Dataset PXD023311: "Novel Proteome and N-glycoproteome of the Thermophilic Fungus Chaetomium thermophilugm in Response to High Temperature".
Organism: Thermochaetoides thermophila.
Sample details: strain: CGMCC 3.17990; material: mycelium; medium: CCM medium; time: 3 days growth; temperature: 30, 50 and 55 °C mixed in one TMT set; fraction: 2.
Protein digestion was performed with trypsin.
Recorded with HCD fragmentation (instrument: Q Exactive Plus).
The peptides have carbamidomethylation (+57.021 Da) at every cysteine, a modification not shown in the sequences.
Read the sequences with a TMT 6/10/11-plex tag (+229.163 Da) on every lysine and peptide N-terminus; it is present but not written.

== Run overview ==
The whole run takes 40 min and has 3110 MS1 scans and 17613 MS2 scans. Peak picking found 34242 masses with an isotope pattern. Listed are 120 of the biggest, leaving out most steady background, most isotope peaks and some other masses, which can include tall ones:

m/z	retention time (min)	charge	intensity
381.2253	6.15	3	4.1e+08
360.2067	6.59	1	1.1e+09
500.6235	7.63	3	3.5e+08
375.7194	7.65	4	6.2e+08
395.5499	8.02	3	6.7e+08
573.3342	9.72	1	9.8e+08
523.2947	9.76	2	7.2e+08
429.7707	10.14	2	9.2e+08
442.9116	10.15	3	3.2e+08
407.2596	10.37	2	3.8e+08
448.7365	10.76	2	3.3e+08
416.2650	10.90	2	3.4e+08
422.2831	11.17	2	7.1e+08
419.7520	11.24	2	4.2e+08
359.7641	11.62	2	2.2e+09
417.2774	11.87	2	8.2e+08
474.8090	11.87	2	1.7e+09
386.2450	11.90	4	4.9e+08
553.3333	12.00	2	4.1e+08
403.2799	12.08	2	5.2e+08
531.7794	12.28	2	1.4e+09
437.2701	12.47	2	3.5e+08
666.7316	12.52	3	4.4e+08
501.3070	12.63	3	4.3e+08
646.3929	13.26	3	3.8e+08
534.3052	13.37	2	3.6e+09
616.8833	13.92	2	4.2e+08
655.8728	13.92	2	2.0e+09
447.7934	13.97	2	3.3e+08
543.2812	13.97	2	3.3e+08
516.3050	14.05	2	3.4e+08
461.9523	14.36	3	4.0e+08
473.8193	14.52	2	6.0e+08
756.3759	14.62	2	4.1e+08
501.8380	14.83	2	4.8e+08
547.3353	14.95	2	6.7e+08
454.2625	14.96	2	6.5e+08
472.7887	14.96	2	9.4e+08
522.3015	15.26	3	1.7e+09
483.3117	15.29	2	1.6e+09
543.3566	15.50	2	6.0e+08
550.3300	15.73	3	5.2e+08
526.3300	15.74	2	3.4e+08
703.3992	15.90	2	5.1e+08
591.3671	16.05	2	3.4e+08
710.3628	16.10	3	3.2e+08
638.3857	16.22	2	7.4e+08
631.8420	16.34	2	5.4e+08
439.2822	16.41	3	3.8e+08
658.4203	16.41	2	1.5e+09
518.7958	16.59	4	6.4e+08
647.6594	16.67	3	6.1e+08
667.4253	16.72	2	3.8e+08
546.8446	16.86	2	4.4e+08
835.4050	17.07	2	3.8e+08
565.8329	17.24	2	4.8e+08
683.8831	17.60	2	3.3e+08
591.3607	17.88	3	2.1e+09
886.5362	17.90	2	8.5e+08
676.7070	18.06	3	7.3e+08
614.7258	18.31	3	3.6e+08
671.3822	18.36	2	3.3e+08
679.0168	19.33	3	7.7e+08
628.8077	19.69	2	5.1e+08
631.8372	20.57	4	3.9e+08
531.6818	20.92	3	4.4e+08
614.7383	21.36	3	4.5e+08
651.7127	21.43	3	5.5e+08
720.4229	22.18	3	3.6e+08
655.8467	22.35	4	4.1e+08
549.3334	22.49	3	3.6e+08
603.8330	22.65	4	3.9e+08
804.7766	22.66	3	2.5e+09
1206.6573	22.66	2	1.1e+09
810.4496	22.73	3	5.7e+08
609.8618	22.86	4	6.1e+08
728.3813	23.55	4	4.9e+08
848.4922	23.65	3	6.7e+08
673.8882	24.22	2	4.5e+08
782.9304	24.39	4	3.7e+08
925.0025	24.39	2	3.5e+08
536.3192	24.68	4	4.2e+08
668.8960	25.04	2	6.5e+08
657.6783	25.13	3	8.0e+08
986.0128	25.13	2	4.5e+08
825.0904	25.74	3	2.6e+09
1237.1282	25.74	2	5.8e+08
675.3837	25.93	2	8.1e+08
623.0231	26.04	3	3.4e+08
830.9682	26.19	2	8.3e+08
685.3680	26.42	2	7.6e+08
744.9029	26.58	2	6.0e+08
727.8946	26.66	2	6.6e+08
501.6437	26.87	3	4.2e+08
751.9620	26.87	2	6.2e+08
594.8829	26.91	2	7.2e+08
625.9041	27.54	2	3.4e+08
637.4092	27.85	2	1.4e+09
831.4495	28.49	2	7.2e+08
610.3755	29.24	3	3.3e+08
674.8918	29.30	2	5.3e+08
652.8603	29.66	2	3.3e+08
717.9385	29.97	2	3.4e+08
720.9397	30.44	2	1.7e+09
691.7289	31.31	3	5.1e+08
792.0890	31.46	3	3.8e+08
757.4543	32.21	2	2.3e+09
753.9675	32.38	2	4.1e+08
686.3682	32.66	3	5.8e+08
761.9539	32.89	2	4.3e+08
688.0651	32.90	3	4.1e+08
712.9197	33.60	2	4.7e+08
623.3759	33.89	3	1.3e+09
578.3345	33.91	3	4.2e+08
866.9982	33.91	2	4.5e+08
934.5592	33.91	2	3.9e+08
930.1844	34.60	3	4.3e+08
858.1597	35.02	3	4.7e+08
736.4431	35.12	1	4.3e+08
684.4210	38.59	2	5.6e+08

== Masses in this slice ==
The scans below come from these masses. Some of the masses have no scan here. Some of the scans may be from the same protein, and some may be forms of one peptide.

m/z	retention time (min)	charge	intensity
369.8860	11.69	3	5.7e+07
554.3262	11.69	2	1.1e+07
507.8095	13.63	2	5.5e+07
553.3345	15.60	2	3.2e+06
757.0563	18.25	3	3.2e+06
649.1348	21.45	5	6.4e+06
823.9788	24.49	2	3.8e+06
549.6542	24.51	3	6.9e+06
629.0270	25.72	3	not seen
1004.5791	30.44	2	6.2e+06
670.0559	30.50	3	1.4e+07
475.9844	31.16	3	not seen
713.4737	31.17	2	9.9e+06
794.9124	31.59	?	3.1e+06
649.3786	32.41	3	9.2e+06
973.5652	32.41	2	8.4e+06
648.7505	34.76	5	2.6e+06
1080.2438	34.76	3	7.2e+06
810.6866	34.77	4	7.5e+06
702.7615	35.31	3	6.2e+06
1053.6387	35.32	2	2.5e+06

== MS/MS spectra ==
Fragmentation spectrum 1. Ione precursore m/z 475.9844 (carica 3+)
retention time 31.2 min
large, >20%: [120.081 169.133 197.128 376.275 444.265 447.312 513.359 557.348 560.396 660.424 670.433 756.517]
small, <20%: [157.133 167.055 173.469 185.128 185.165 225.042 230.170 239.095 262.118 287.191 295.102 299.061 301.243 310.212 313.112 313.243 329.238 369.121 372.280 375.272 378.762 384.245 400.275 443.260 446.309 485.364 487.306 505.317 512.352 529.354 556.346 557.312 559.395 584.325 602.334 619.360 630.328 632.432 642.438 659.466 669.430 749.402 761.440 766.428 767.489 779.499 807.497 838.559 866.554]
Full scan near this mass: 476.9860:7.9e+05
Peptide matches:
  VN(deam)LIPVIAK, 99%
Explained peaks: y1 376.275, y2 447.312, y3 560.396, y4 659.466, y5 756.517, y5^2+ 378.762, b1 329.238, b2 444.265, b3 557.348, b4 670.433, b5 767.489, b6 866.554, y4-17 642.438, a1 301.243, a3 529.354, a6 838.559, int. IA-28 157.133, int. PV-28 169.133, int. IA 185.128, int. PV 197.128, int. IPV 310.212, whole tag 230.170

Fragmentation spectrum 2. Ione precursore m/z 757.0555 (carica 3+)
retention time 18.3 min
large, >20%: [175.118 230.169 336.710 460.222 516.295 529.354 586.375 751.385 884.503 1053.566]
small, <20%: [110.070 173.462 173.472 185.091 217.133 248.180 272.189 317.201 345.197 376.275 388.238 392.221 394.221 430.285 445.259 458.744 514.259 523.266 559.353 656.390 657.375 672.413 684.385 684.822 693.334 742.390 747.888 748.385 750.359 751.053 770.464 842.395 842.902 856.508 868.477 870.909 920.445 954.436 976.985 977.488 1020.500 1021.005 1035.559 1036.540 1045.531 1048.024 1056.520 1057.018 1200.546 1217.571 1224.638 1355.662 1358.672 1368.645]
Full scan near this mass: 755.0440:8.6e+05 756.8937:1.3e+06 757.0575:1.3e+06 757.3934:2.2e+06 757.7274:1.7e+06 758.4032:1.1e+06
Peptide matches:
  SIVGPSNPAGDEEDEVLRR, 99%
Explained peaks: y1 175.118, y4^2+ 272.189, y5 672.413, y5^2+ 336.710, y6^2+ 394.221, y7^2+ 458.744, y8 1045.531, y8^2+ 523.266, y10 1217.571, y12^2+ 693.334, y13^2+ 750.359, y15^2+ 842.395, y16^2+ 870.909, y17^2+ 920.445, y18^2+ 976.985, b1 317.201, b2 430.285, b3 529.354, b4 586.375, b6 770.464, b7 884.503, b11 1224.638, b18^2+ 1048.024, y8-18^2+ 514.259, y10-17 1200.546, y12-17 1368.645, y12-17^2+ 684.822, b9-17 1035.559, a7 856.508, prec-18^3+ 751.053, prec-17^3+ 751.385, int. PS 185.091, whole tag 230.169, y15^2+ M+1 842.902, y18^2+ M+1 977.488

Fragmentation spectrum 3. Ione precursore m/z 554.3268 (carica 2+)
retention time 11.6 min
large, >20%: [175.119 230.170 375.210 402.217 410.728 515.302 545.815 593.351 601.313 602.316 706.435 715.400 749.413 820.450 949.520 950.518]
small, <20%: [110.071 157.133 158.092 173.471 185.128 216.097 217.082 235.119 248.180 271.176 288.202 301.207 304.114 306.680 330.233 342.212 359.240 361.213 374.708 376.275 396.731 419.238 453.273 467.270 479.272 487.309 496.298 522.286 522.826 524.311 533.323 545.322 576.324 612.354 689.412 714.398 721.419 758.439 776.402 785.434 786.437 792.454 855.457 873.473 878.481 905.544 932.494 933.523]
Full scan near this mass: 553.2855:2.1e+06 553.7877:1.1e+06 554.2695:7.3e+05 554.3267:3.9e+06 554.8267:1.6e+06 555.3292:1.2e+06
Peptide matches:
  GDLPHAIR, 99%
Explained peaks: y1 175.119, y2 288.202, y3 359.240, y4 496.298, y5 593.351, y6 706.435, b2 402.217, b3 515.302, b4 612.354, b5 749.413, b5^2+ 375.210, b6 820.450, b6^2+ 410.728, b7^2+ 467.270, y1-17 158.092, y2-17 271.176, y3-17 342.212, y4-17 479.272, y5-17 576.324, y6-17 689.412, a3 487.309, a5 721.419, a6 792.454, prec-18^2+ 545.322, prec-17^2+ 545.815, int. AI-28 157.133, int. AI 185.128, int. PH 235.119, int. LPHA 419.238, Imm-H 110.071, whole tag 230.170

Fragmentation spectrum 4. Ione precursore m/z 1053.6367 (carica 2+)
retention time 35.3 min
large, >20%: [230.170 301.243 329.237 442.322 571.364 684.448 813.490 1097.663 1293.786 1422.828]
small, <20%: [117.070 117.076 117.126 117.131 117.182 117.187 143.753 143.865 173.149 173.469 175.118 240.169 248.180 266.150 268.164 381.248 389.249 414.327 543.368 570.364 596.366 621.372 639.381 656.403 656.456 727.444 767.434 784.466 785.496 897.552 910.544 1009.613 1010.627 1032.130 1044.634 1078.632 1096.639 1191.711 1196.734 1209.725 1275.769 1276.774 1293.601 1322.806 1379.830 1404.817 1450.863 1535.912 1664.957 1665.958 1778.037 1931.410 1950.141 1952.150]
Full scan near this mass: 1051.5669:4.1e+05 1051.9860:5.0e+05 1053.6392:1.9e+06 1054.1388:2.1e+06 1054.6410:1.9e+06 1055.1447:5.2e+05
Peptide matches:
  VLELEPVSLLGAPGLLTR, 99%
Explained peaks: y1 175.118, y3 389.249, y6 656.403, y7 727.444, y8 784.466, y9 897.552, y10 1010.627, y11 1097.663, y12 1196.734, y13 1293.786, y14 1422.828, y15 1535.912, y16 1664.957, y17 1778.037, b1 329.237, b2 442.322, b3 571.364, b4 684.448, b5 813.490, b6 910.544, b7 1009.613, b8 1096.639, b9 1209.725, b10 1322.806, b11 1379.830, b12 1450.863, y6-17 639.381, y8-17 767.434, y13-18 1275.769, y14-18 1404.817, b8-18 1078.632, b9-18 1191.711, a1 301.243, a2 414.327, a3 543.368, a4 656.456, a5 785.496, prec-18^2+ 1044.634, int. PGL 268.164, int. PGLL 381.248, whole tag 230.170, y13-18 M+1 1276.774, y16 M+1 1665.958

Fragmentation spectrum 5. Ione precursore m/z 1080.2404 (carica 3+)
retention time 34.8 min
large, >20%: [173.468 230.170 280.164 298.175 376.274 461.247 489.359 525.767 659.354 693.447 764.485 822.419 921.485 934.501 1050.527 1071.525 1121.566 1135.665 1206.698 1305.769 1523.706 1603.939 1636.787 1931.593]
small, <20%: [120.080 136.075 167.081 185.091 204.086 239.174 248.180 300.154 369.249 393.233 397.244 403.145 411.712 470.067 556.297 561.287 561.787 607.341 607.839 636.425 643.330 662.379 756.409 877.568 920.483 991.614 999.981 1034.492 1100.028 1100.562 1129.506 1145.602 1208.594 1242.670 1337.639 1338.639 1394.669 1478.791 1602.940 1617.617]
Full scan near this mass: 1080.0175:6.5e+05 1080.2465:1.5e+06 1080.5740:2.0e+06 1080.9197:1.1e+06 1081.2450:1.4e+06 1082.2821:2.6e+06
Peptide matches:
  TAQEYVEASEGELPSLVAGSNIAGFLK, 99%
Explained peaks: y1 376.274, y2 489.359, y3 636.425, y4 693.447, y5 764.485, y6 877.568, y7 991.614, y9 1135.665, y10 1206.698, y11 1305.769, y14 1602.940, b4 659.354, b5 822.419, b6 921.485, b7 1050.527, b8 1121.566, b9 1208.594, b10 1337.639, b11 1394.669, b12 1523.706, b13 1636.787, int. PS-18 167.081, int. PS 185.091, int. LPS-18 280.164, int. LPS 298.175, int. VEA 300.154, int. PSLV 397.244, int. SEGE 403.145, Imm-F 120.080, Imm-Y 136.075, whole tag 230.170, b10 M+1 1338.639, y14 M+1 1603.939

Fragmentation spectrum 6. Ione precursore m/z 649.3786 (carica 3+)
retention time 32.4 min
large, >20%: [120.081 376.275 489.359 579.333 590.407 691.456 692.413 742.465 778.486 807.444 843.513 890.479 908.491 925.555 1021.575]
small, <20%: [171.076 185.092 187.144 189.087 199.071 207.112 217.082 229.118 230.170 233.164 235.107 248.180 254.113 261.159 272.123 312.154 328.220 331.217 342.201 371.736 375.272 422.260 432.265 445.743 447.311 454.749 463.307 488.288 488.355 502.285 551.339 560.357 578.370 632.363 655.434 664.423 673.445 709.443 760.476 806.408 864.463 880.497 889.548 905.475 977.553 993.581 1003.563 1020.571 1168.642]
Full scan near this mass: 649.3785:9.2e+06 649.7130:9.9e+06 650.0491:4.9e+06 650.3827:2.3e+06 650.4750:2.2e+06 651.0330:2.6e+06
Peptide matches:
  TTFIN(deam)TLFSTTIK, 99%
Explained peaks: y1 376.275, y2 489.359, y3 590.407, y4 691.456, y5 778.486, y6 925.555, b1 331.217, b2 432.265, b3 579.333, b4 692.413, b5 807.444, b6 908.491, b7 1021.575, b8 1168.642, y4-18 673.445, y5-18 760.476, b6-18 890.479, b7-18 1003.563, a3 551.339, a4 664.423, a6 880.497, a7 993.581, int. ST-18 171.076, int. ST 189.087, int. N(deam)T-18 199.071, int. FS-28 207.112, int. N(deam)T 217.082, int. IN(deam) 229.118, int. FI-28 233.164, int. FS 235.107, int. FI 261.159, Imm-F 120.081, whole tag 230.170

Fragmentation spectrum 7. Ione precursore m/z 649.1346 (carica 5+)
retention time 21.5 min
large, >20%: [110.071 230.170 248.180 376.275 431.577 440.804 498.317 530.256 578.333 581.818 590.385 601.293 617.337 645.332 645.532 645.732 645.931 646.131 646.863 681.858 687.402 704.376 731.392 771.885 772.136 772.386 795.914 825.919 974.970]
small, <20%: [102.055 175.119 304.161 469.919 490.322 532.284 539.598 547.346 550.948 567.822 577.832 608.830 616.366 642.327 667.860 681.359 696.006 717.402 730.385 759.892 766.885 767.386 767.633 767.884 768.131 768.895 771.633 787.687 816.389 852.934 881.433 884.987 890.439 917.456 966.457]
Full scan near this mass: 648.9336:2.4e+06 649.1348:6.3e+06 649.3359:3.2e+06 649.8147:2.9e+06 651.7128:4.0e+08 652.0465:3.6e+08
Peptide matches:
  GRQYSWGVAEVENEDHCDFKK, 50%
Explained peaks: y1 376.275, y3^2+ 440.804, y4^2+ 498.317, y5^2+ 578.333, y6^2+ 646.863, y6^3+ 431.577, y7^2+ 704.376, y7^3+ 469.919, y8^2+ 768.895, y9^2+ 825.919, y9^3+ 550.948, y10^2+ 890.439, y8-18^2+ 759.892, y10-18^2+ 881.433, b15-18^2+ 966.457, prec-18^5+ 645.532, prec-17^5+ 645.732, Imm-E 102.055, Imm-H 110.071, whole tag 230.170, prec-17^5+ M+1 645.931, prec-17^5+ M+2 646.131

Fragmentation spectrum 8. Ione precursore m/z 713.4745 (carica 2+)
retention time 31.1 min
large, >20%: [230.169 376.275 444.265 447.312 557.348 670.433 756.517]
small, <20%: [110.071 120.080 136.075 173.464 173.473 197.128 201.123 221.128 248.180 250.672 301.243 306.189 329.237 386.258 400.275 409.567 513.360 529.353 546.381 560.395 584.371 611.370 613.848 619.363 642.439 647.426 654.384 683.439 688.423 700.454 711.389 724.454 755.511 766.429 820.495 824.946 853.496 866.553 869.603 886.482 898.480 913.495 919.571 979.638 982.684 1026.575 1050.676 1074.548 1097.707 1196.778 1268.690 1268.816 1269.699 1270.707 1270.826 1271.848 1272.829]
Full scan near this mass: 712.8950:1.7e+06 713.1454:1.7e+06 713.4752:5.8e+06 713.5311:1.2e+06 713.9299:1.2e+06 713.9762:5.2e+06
The same neutral mass as scan 1, in a different charge state and at about the same time. Recurring here: that scan's b2, b3, b4, b6, y1, y2, y3 and y5.
Peptide matches:
  VN(deam)LIPVIAK, 99%
Explained peaks: y1 376.275, y2 447.312, y3 560.395, y5 756.517, y6 869.603, y7 982.684, y8 1097.707, b1 329.237, b2 444.265, b3 557.348, b4 670.433, b6 866.553, b7 979.638, b8 1050.676, y4-17 642.439, a1 301.243, a3 529.353, int. PV 197.128, whole tag 230.169

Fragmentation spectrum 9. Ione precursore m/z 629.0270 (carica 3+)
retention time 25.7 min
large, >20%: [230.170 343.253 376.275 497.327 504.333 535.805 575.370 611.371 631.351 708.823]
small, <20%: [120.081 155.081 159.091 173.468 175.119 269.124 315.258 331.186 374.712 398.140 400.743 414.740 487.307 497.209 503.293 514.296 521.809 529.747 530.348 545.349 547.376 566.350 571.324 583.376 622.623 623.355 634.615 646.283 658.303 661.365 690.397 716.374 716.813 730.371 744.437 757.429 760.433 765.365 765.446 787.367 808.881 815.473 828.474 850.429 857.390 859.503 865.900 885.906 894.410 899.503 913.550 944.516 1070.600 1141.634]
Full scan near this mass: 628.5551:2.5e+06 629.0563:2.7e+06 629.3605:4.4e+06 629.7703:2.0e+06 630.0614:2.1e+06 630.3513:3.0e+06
Peptide matches:
  RLEAELEALQGTAVR, 99%
Explained peaks: y1 175.119, y5 503.293, y6 631.351, y7 744.437, y8 815.473, y9 944.516, b5 828.474, b5^2+ 414.740, b7 1070.600, b7^2+ 535.805, b8 1141.634, b8^2+ 571.324, b3-17 611.371, prec-17^3+ 623.355, whole tag 230.170

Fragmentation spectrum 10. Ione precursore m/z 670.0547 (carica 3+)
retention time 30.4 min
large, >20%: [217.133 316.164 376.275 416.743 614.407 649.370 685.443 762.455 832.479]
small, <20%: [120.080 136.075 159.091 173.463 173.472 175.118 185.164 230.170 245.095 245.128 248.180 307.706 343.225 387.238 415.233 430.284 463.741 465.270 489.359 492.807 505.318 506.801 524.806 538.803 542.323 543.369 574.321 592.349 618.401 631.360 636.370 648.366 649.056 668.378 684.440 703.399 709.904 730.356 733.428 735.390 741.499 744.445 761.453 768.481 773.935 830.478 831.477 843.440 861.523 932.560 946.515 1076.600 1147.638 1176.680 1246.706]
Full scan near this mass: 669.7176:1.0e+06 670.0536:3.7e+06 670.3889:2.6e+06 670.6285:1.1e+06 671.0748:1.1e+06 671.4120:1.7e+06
Peptide matches:
  SLIAAM(ox)PFAVIGSEK, 99%
Explained peaks: y1 376.275, y2 505.318, y3 592.349, y4 649.370, y5 762.455, y6 861.523, y7 932.560, y9 1176.680, b2 430.284, b3 543.369, b4 614.407, b5 685.443, b6 832.479, b8 1076.600, b9 1147.638, b10 1246.706, y4-18 631.360, y5-18 744.445, b6-64 768.481, int. PF-28 217.133, int. M(ox)P 245.095, int. PF 245.128, int. PFA 316.164, int. PFAV 415.233, Imm-F 120.080, whole tag 230.170

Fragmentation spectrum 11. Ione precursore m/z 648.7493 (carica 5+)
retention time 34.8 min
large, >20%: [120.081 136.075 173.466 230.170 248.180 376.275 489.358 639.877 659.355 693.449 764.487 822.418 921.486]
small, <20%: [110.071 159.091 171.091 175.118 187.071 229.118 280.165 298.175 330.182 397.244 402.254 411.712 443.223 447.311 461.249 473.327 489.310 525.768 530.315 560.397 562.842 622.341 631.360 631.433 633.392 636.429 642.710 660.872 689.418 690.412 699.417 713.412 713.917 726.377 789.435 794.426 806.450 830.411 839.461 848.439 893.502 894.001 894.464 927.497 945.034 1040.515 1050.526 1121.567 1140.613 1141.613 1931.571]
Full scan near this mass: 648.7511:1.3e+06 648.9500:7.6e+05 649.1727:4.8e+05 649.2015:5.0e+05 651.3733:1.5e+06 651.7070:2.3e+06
Peptide matches:
  TAQEYVEASEGELPSLVAGSNIAGFLK via the M+1 peak, 85%
Explained peaks: y1 376.275, y2 489.358, y3 636.429, y4 693.449, y5 764.487, b2 402.254, b3 530.315, b4 659.355, b5 822.418, b6 921.486, b7 1050.526, b8 1121.567, a4 631.360, a5 794.426, int. EG 187.071, int. VE 229.118, int. LPS-18 280.165, int. LPS 298.175, int. PSLV 397.244, Imm-F 120.081, Imm-Y 136.075, whole tag 230.170

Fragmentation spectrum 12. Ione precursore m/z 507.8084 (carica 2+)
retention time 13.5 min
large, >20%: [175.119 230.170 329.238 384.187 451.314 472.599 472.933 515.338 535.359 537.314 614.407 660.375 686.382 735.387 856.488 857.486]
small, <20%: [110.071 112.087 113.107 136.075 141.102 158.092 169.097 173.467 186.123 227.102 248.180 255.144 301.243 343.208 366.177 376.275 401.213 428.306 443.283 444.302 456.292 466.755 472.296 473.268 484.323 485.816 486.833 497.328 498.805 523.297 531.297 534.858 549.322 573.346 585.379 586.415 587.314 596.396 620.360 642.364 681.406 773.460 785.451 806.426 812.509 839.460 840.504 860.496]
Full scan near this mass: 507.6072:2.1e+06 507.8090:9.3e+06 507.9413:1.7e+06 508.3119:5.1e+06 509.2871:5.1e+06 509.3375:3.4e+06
Peptide matches:
  VVSVPER, 98%
Explained peaks: y1 175.119, y3 401.213, y5 587.314, y6 686.382, b1 329.238, b2 428.306, b3 515.338, b4 614.407, b6 840.504, y1-17 158.092, y3-17 384.187, b3-18 497.328, b4-18 596.396, a1 301.243, a4 586.415, a6 812.509, prec-18^2+ 498.805, Imm-R-17 112.087, whole tag 230.170

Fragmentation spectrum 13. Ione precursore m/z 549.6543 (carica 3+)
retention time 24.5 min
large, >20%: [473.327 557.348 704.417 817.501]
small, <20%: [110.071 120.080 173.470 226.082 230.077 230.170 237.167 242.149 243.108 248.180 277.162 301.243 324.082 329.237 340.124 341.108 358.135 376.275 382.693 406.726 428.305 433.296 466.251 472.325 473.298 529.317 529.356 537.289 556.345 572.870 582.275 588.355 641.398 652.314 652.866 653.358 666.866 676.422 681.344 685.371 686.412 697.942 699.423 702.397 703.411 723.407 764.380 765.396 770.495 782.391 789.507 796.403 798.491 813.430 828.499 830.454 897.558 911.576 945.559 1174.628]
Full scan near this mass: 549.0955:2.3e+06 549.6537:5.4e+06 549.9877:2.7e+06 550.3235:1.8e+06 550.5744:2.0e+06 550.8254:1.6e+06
Peptide matches:
  VVEFIQNDPK, 99%
Explained peaks: y1 376.275, y2 473.327, y2^2+ 237.167, y3 588.355, y4 702.397, y5 830.454, b1 329.237, b2 428.305, b3 557.348, b4 704.417, b5 817.501, b6 945.559, b8 1174.628, y4-17 685.371, y5-17 813.430, y5-18^2+ 406.726, y7-17^2+ 537.289, b4-18 686.412, a1 301.243, a3 529.356, a4 676.422, a5 789.507, int. ND 230.077, int. IQ 242.149, int. QN 243.108, int. QND 358.135, Imm-F 120.080, whole tag 230.170

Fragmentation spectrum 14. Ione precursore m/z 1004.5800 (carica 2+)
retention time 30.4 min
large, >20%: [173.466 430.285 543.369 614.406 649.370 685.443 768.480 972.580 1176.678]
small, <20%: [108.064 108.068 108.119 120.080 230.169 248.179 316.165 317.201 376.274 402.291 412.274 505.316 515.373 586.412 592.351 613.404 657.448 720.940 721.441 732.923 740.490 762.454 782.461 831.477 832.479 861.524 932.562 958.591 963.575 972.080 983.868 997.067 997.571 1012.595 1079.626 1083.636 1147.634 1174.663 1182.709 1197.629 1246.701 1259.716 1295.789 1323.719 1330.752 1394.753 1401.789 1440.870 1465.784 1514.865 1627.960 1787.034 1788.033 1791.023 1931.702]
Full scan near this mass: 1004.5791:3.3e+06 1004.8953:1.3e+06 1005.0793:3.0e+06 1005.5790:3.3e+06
The same neutral mass as scan 10, in a different charge state and at about the same time. The peaks in common include that scan's y1, y2, y3, y4, y5, y6, y7 and y9.
Peptide matches:
  SLIAAM(ox)PFAVIGSEK, 99%
Explained peaks: y1 376.274, y2 505.316, y3 592.351, y4 649.370, y5 762.454, y6 861.524, y7 932.562, y8 1079.626, y9 1176.678, y10 1323.719, y11 1394.753, y12 1465.784, b1 317.201, b2 430.285, b3 543.369, b4 614.406, b5 685.443, b6 832.479, b9 1147.634, b10 1246.701, y10-64 1259.716, y11-64 1330.752, y12-64 1401.789, y13-64 1514.865, y14-64 1627.960, b2-18 412.274, b6-64 768.480, b8-64 1012.595, b9-64 1083.636, b10-64 1182.709, b11-64 1295.789, a2 402.291, a3 515.373, a4 586.412, a5 657.448, prec-64^2+ 972.580, int. PFA 316.165, Imm-F 120.080, whole tag 230.169

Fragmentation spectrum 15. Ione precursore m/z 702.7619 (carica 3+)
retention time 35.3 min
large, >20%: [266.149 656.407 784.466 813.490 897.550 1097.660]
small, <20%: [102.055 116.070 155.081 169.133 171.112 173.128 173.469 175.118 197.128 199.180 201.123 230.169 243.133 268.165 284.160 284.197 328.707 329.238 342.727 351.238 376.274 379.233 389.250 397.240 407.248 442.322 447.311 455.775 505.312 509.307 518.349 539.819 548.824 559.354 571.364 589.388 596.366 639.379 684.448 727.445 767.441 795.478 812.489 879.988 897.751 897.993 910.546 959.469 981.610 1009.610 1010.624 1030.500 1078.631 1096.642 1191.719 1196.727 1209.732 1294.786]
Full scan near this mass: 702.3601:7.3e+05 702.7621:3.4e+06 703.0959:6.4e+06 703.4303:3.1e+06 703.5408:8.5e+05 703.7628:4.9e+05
The same neutral mass as scan 4, in a different charge state and at about the same time. Recurring here: that scan's y3, y6, y7, y8, y9, y10, y11 and y12.
Peptide matches:
  VLELEPVSLLGAPGLLTR, 99%
Explained peaks: y1 175.118, y3 389.250, y5 559.354, y6 656.407, y6^2+ 328.707, y7 727.445, y8 784.466, y9 897.550, y10 1010.624, y11 1097.660, y12 1196.727, b1 329.238, b2 442.322, b3 571.364, b4 684.448, b5 813.490, b6 910.546, b7 1009.610, b8 1096.642, b9 1209.732, y6-17 639.379, y8-17 767.441, b5-18 795.478, b8-18 1078.631, b9-18 1191.719, a7 981.610, int. PG 155.081, int. PV-28 169.133, int. LG 171.112, int. SL-28 173.128, int. PV 197.128, int. SL 201.123, int. LE 243.133, int. PVS-18 266.149, int. PGL 268.165, int. PVS 284.160, int. LLG 284.197, Imm-E 102.055, whole tag 230.169

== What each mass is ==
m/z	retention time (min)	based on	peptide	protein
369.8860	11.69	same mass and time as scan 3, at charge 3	GDLPHAIR	Nuclear movement protein nudC (G0SF47)
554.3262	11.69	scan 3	GDLPHAIR	Nuclear movement protein nudC (G0SF47)
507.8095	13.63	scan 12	VVSVPER	Glutamate dehydrogenase (G0S7F6)
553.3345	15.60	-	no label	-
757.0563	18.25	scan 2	SIVGPSNPAGDEEDEVLRR	Glycosyltransferase family 28 N-terminal domain-containing protein (G0SDY0)
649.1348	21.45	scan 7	GRQYSWGVAEVENEDHCDFKK (uncertain)	Putative GTP binding protein (G0SF92), if the peptide is right
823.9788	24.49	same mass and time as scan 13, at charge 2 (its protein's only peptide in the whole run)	VVEFIQNDPK	Flap endonuclease 1 (G0S2B5) (rests on one peptide)
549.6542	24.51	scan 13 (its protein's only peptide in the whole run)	VVEFIQNDPK	Flap endonuclease 1 (G0S2B5) (rests on one peptide)
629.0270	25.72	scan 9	RLEAELEALQGTAVR	Putative GTP binding protein (G0SF92)
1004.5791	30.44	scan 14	SLIAAM(ox)PFAVIGSEK	Putative GTP binding protein (G0SF92)
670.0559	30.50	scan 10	SLIAAM(ox)PFAVIGSEK	Putative GTP binding protein (G0SF92)
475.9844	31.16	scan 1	VN(deam)LIPVIAK	Putative GTP binding protein (G0SF92)
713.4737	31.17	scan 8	VN(deam)LIPVIAK	Putative GTP binding protein (G0SF92)
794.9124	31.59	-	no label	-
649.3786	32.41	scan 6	TTFIN(deam)TLFSTTIK	Putative GTP binding protein (G0SF92)
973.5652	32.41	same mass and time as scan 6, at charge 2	TTFIN(deam)TLFSTTIK	Putative GTP binding protein (G0SF92)
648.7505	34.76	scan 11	TAQEYVEASEGELPSLVAGSNIAGFLK via the M+1 peak	Glutamate dehydrogenase (G0S7F6)
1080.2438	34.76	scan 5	TAQEYVEASEGELPSLVAGSNIAGFLK	Glutamate dehydrogenase (G0S7F6)
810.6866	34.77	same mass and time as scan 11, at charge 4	TAQEYVEASEGELPSLVAGSNIAGFLK via the M+1 peak	Glutamate dehydrogenase (G0S7F6)
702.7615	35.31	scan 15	VLELEPVSLLGAPGLLTR	Glycosyltransferase family 28 N-terminal domain-containing protein (G0SDY0)
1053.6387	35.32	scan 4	VLELEPVSLLGAPGLLTR	Glycosyltransferase family 28 N-terminal domain-containing protein (G0SDY0)

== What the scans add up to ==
- Scans 1, 6, 8, 9, 10 and 14: 4 peptides of Putative GTP binding protein (CTHT_0061230, G0SF92, Chaetomium thermophilum). These scans cover residues 45-57, 170-178, 223-237 and 366-380 of its 385 residues. Scan 7 may belong here too.
- Scans 2, 4 and 15: 2 peptides of Glycosyltransferase family 28 N-terminal domain-containing protein (CTHT_0053400, G0SDY0, Chaetomium thermophilum). These scans cover residues 332-349 and 1244-1262 of its 1271 residues.
- Scans 5, 11 and 12: 2 peptides of Glutamate dehydrogenase (CTHT_0027970, G0S7F6, Chaetomium thermophilum). These scans cover residues 39-45 and 413-439 of its 451 residues.